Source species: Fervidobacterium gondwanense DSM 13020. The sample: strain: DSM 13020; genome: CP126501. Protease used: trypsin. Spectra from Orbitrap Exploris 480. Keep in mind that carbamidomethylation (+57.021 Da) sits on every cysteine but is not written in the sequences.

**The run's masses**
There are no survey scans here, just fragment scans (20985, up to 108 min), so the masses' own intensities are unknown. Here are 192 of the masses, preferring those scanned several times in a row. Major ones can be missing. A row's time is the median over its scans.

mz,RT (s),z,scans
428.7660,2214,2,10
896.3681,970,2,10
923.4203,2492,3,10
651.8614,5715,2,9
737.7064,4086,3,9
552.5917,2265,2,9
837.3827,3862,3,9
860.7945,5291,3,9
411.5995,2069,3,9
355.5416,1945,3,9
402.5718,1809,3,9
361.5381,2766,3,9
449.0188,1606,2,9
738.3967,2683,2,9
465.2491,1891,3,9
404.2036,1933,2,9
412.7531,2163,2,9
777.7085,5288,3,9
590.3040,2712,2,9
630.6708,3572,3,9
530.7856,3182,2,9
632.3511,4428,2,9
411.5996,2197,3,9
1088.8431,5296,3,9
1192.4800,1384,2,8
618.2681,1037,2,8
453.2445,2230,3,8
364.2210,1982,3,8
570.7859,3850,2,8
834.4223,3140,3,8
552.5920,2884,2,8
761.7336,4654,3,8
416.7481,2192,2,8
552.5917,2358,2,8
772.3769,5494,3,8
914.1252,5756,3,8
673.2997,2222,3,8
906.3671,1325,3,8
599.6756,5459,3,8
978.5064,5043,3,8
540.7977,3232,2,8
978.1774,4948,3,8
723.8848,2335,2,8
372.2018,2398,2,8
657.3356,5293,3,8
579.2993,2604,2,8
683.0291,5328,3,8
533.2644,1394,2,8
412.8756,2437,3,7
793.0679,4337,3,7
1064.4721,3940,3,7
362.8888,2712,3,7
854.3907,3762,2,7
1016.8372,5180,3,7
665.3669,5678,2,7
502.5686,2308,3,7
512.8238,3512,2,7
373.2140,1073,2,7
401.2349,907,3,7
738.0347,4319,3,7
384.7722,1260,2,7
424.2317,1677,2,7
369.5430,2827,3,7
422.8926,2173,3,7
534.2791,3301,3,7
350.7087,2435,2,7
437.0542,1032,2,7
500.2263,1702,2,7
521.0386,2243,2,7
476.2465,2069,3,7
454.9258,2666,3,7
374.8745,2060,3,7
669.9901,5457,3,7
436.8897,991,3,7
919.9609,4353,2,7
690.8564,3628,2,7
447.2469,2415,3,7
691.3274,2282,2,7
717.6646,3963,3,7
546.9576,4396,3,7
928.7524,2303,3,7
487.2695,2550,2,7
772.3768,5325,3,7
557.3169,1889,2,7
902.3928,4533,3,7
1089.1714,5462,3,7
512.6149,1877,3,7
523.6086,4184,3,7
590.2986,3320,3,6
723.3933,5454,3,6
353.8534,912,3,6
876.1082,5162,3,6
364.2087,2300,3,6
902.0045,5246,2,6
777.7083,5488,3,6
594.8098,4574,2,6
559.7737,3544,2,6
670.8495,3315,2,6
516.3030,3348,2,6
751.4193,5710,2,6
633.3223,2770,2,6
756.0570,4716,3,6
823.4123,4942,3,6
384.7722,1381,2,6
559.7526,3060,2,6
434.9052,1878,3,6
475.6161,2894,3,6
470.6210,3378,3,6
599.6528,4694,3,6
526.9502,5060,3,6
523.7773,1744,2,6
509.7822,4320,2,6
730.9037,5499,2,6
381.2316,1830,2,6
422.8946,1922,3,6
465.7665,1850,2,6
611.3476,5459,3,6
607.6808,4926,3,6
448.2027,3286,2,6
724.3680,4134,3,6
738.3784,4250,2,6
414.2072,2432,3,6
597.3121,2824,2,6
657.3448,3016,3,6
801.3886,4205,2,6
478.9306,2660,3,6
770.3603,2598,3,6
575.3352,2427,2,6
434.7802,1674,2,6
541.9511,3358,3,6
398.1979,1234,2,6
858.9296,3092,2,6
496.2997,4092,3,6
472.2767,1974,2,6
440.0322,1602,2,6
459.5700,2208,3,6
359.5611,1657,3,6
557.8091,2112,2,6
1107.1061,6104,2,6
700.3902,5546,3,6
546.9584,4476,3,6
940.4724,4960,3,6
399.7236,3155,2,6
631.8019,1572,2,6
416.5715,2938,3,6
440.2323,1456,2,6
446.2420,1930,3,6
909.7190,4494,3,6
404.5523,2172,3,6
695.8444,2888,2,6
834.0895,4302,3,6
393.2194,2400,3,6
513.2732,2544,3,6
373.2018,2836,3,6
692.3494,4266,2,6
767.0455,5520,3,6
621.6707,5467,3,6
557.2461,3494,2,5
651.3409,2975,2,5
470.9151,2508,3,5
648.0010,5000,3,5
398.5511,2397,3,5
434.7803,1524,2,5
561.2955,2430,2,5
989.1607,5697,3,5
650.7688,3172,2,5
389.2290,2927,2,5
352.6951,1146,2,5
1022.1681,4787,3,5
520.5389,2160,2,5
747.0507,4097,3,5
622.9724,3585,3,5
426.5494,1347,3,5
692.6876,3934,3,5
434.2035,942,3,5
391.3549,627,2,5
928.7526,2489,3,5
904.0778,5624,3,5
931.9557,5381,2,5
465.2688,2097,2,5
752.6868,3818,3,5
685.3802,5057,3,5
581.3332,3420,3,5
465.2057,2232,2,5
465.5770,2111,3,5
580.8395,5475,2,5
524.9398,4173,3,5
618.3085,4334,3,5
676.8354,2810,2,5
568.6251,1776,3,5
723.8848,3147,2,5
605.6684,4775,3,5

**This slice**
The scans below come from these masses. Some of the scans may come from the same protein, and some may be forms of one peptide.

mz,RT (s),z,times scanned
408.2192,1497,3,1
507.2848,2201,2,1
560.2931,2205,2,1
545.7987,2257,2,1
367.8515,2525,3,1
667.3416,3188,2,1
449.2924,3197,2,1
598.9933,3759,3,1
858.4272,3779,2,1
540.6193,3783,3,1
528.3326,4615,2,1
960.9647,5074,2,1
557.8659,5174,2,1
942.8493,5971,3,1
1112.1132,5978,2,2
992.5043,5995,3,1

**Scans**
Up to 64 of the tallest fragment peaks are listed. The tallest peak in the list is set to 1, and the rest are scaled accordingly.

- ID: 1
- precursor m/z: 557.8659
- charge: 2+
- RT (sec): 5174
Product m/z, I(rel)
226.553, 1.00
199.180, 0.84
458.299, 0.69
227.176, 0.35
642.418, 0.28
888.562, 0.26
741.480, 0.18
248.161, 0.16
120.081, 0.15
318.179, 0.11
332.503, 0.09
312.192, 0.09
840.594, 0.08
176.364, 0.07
Possible sequences:
1. IIFVALPLTK (near certain)
Protein: Phosphoglycerate dehydrogenase (SAMN02745226_00020, A0A1M7RR89)
Peak annotations:
  248.161 y2
  458.299 y4
  642.418 y6
  741.480 y7
  888.562 y8
  227.176 b2
  199.180 a2
  312.192 int. PLT
  120.081 Imm-F

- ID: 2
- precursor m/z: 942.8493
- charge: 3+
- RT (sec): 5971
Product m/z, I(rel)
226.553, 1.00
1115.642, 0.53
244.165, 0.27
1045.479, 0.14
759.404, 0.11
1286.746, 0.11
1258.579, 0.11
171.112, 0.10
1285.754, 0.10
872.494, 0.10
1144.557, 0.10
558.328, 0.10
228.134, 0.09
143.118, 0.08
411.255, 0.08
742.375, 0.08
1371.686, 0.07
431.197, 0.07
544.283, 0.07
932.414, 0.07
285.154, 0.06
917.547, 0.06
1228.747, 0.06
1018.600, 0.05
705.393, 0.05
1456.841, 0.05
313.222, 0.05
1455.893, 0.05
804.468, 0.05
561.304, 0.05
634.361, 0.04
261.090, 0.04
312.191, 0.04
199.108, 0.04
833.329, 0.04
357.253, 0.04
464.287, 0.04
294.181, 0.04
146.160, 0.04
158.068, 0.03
Possible sequences:
1. VAMELSEGDLVNLGIGLPTLVANYIPK (near certain)
Protein: Acetate CoA/acetoacetate CoA-transferase beta subunit (SAMN02745226_01372, A0A1M7SZ29)
Peak annotations:
  244.165 y2
  357.253 y3
  634.361 y5
  705.393 y6
  804.468 y7
  917.547 y8
  1018.600 y9
  1115.642 y10
  558.328 y10²⁺
  1228.747 y11
  1285.754 y12
  171.112 b2
  431.197 b4
  544.283 b5
  932.414 b9
  1045.479 b10
  1144.557 b11
  1258.579 b12
  1371.686 b13
  143.118 a2
  199.108 int. PT
  228.134 int. NL
  261.090 int. ME
  285.154 int. NLG
  294.181 int. LPT-H2O
  312.191 int. LPT

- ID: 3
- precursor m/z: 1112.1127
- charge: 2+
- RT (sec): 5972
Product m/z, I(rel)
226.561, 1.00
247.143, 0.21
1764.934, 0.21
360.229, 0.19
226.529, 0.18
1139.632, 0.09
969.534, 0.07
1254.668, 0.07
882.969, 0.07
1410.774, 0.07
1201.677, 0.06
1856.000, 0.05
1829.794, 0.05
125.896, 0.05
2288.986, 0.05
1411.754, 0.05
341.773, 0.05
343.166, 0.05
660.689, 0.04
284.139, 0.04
Possible sequences:
1. FVLVPWAGVN(deam)GLPLELLNDR (very likely)
Protein: Phosphoglycerate dehydrogenase (SAMN02745226_00020, A0A1M7RR89)
Peak annotations:
  969.534 y8
  1139.632 y10
  1410.774 y13
  1764.934 y16
  882.969 y16²⁺
  247.143 b2
  360.229 b3
  1254.668 b12

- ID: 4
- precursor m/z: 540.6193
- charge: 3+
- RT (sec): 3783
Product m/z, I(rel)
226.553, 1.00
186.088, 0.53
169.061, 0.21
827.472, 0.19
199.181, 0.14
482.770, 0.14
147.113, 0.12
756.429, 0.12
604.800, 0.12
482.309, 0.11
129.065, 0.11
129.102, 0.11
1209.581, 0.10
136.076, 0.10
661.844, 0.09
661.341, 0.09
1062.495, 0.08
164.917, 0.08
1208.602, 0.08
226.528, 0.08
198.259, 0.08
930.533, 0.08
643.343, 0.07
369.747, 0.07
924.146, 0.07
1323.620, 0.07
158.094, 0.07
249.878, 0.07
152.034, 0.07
Possible sequences:
1. GQIIDEHALYYGLK (near certain)
Protein: Phosphoglycerate dehydrogenase (SAMN02745226_00020, A0A1M7RR89)
Peak annotations:
  147.113 y1
  643.343 y5
  756.429 y6
  827.472 y7
  482.770 y8²⁺
  1208.602 y10
  604.800 y10²⁺
  661.341 y11²⁺
  186.088 b2
  129.102 y1-H2O
  169.061 b2-NH3
  158.094 a2
  136.076 Imm-Y
  661.844 y11²⁺ 13C

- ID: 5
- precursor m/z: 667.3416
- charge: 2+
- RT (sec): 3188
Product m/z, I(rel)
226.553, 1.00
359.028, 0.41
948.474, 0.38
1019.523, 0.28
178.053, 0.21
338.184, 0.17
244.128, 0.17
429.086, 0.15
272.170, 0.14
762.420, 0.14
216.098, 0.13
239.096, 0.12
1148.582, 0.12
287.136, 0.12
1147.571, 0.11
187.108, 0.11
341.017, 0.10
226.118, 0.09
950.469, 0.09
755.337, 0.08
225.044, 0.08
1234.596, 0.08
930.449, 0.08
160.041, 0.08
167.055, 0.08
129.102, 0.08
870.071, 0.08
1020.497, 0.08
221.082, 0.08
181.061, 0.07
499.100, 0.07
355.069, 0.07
Possible sequences:
1. VSGAAGETFEIPR (near certain)
Protein: Beta-glucosidase (SAMN02745226_01994, A0A1M7THI1)
Peak annotations:
  272.170 y2
  762.420 y6
  948.474 y8
  1019.523 y9
  1147.571 y11
  1234.596 y12
  187.108 b2
  244.128 b3
  226.118 b3-H2O
  216.098 int. SGA
  287.136 int. SGAA
  1148.582 y11 13C

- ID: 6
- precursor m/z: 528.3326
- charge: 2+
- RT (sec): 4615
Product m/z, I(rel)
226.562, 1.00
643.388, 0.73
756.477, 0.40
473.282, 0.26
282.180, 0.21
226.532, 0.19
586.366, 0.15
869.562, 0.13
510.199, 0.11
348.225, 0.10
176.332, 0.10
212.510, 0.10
Possible sequences:
1. VSILGLGAIGR (near certain)
Protein: Phosphoglycerate dehydrogenase (SAMN02745226_00020, A0A1M7RR89)
Peak annotations:
  473.282 y5
  586.366 y6
  643.388 y7
  756.477 y8
  869.562 y9
  282.180 b3-H2O

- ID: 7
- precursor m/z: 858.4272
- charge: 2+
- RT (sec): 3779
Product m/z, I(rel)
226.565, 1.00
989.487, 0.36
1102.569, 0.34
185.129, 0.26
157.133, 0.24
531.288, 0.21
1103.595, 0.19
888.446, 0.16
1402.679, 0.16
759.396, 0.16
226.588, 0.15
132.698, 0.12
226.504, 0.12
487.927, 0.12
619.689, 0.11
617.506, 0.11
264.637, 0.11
Possible sequences:
1. AIENGELTEEVLNER (near certain)
Protein: Beta-glucosidase (SAMN02745226_01994, A0A1M7THI1)
Peak annotations:
  531.288 y4
  759.396 y6
  888.446 y7
  989.487 y8
  1102.569 y9
  1402.679 y12
  185.129 b2
  157.133 a2

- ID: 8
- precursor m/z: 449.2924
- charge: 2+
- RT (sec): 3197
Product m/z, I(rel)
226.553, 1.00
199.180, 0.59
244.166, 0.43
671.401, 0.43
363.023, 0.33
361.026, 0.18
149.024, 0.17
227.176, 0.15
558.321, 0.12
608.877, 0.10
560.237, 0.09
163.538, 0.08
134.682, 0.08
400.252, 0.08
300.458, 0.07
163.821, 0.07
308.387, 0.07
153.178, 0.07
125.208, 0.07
Possible sequences:
1. LILSGGLPK (likely)
Protein: Phosphoglycerate dehydrogenase (SAMN02745226_00020, A0A1M7RR89), if the peptide is right
Peak annotations:
  244.166 y2
  558.321 y6
  671.401 y7
  227.176 b2
  199.180 a2

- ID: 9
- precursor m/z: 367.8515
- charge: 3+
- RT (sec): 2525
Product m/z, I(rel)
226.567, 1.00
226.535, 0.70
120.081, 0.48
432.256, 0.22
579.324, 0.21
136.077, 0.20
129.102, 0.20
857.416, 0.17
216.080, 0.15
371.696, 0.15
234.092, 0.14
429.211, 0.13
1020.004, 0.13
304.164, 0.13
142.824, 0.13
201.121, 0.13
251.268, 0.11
Possible sequences:
1. MLDYFKER (near certain)
Protein: Phosphoglycerate dehydrogenase (SAMN02745226_00020, A0A1M7RR89)
Peak annotations:
  304.164 y2
  432.256 y3
  579.324 y4
  371.696 y5²⁺
  857.416 y6
  429.211 y6²⁺
  120.081 Imm-F
  136.077 Imm-Y

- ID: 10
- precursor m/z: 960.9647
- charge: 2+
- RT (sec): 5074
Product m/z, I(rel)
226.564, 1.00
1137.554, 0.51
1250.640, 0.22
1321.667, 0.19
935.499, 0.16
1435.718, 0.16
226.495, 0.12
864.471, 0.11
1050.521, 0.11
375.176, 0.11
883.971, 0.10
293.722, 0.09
Possible sequences:
1. WGNQNAISDAFSAAELAR (very likely)
Protein: Formimidoyltetrahydrofolate cyclodeaminase (SAMN02745226_01727, A0A1M7T8Z0)
Peak annotations:
  935.499 y9
  1050.521 y10
  1137.554 y11
  1250.640 y12
  1321.667 y13
  1435.718 y14

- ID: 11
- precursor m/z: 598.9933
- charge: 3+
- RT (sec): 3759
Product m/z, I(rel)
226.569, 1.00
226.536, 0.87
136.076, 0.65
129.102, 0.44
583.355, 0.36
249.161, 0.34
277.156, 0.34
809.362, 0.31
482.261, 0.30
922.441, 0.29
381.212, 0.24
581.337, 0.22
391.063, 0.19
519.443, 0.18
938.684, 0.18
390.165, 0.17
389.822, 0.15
Possible sequences:
1. KVQNLPYEEIVTYAK (very likely)
Protein: Pyridoxal 5'-phosphate synthase subunit PdxS (pdxS, A0A1M7RWV8)
Peak annotations:
  381.212 y3
  482.261 y4
  581.337 y5
  583.355 b5
  129.102 y1-H2O
  390.165 int. PYE
  136.076 Imm-Y

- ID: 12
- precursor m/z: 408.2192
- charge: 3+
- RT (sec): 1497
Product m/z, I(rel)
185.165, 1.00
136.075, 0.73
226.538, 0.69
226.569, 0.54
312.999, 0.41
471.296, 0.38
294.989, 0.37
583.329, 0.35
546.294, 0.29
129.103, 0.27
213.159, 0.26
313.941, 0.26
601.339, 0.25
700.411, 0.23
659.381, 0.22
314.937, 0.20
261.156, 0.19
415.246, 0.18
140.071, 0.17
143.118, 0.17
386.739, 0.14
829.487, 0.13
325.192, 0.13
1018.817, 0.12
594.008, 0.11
Possible sequences:
1. ETYGLINKER (very likely)
Protein: Phosphoglycerate dehydrogenase (SAMN02745226_00020, A0A1M7RR89)
Peak annotations:
  546.294 y4
  659.381 y5
  386.739 y6²⁺
  829.487 y7
  415.246 y7²⁺
  136.075 Imm-Y

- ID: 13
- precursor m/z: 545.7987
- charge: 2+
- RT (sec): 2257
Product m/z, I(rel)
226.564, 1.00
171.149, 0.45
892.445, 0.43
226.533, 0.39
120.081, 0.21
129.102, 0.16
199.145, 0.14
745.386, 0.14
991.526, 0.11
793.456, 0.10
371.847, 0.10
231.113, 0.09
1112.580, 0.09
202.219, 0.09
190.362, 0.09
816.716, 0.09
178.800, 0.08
Possible sequences:
1. VVFNNEAGLK (very likely)
Protein: Carbohydrate ABC transporter substrate-binding protein, CUT1 family (TC 3.A.1.1.-) (SAMN02745226_00453, A0A1M7S448)
Peak annotations:
  745.386 y7
  892.445 y8
  991.526 y9
  199.145 b2
  129.102 y1-H2O
  171.149 a2
  120.081 Imm-F

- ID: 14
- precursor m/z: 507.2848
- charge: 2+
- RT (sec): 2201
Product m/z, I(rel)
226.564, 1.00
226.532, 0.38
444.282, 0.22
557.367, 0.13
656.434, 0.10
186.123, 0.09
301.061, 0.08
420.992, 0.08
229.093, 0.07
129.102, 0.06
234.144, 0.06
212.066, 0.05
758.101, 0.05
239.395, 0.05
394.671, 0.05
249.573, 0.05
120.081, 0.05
Possible sequences:
1. NNEVLPISK (near certain)
Protein: Beta-glucosidase (SAMN02745226_01994, A0A1M7THI1)
Peak annotations:
  234.144 y2
  444.282 y4
  557.367 y5
  656.434 y6
  229.093 b2
  129.102 y1-H2O
  212.066 b2-NH3

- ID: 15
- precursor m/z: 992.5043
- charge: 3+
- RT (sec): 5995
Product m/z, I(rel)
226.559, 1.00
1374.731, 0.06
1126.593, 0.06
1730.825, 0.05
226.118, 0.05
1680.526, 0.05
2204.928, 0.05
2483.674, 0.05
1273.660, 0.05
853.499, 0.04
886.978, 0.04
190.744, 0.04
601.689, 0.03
Possible sequences:
1. DLTNAGAGFITALPGAMTFDSAFSFAIIR (toss-up)
Protein: Acetate CoA/acetoacetate CoA-transferase beta subunit (SAMN02745226_01372, A0A1M7SZ29), if the peptide is right
Peak annotations:
  853.499 y7
  1126.593 y10
  1273.660 y11
  1374.731 y12

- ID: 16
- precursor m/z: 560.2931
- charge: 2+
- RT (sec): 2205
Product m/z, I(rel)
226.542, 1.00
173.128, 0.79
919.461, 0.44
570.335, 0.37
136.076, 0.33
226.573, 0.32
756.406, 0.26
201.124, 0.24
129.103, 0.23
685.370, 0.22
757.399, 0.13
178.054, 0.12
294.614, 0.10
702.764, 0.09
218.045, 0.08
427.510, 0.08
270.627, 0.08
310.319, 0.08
Possible sequences:
1. TVYADGPAGLR (very likely)
Protein: Beta-glucosidase (SAMN02745226_01994, A0A1M7THI1)
Peak annotations:
  570.335 y6
  685.370 y7
  756.406 y8
  919.461 y9
  201.124 b2
  173.128 a2
  136.076 Imm-Y

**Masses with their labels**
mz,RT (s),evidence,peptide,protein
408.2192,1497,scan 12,ETYGLINKER,Phosphoglycerate dehydrogenase (A0A1M7RR89)
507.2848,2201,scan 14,NNEVLPISK,Beta-glucosidase (A0A1M7THI1)
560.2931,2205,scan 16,TVYADGPAGLR,Beta-glucosidase (A0A1M7THI1)
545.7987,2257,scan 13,VVFNNEAGLK,"Carbohydrate ABC transporter substrate-binding protein, CUT1 family (TC 3.A.1.1.-) (A0A1M7S448)"
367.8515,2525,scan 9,MLDYFKER,Phosphoglycerate dehydrogenase (A0A1M7RR89)
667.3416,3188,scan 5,VSGAAGETFEIPR,Beta-glucosidase (A0A1M7THI1)
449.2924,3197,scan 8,LILSGGLPK (uncertain),"Phosphoglycerate dehydrogenase (A0A1M7RR89), if the peptide is right"
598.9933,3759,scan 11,KVQNLPYEEIVTYAK,pdxS
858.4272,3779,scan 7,AIENGELTEEVLNER,Beta-glucosidase (A0A1M7THI1)
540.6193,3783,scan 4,GQIIDEHALYYGLK,Phosphoglycerate dehydrogenase (A0A1M7RR89)
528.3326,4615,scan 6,VSILGLGAIGR,Phosphoglycerate dehydrogenase (A0A1M7RR89)
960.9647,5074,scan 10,WGNQNAISDAFSAAELAR,Formimidoyltetrahydrofolate cyclodeaminase (A0A1M7T8Z0)
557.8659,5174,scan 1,IIFVALPLTK,Phosphoglycerate dehydrogenase (A0A1M7RR89)
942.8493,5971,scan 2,VAMELSEGDLVNLGIGLPTLVANYIPK,Acetate CoA/acetoacetate CoA-transferase beta subunit (A0A1M7SZ29)
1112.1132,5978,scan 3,FVLVPWAGVN(deam)GLPLELLNDR,Phosphoglycerate dehydrogenase (A0A1M7RR89)
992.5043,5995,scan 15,DLTNAGAGFITALPGAMTFDSAFSFAIIR (uncertain),"Acetate CoA/acetoacetate CoA-transferase beta subunit (A0A1M7SZ29), if the peptide is right"

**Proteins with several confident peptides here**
- Scans 1, 3, 4, 6, 9 and 12: 6 peptides of Phosphoglycerate dehydrogenase (SAMN02745226_00020, A0A1M7RR89). These scans cover residues 9-16, 66-85, 147-157, 199-218 and 233-246 of its 326 residues. Scan 8 may belong here too.
- Scans 5, 7, 14 and 16: 4 peptides of Beta-glucosidase (SAMN02745226_01994, A0A1M7THI1). These scans cover residues 38-50, 56-66, 284-298 and 343-351 of its 714 residues.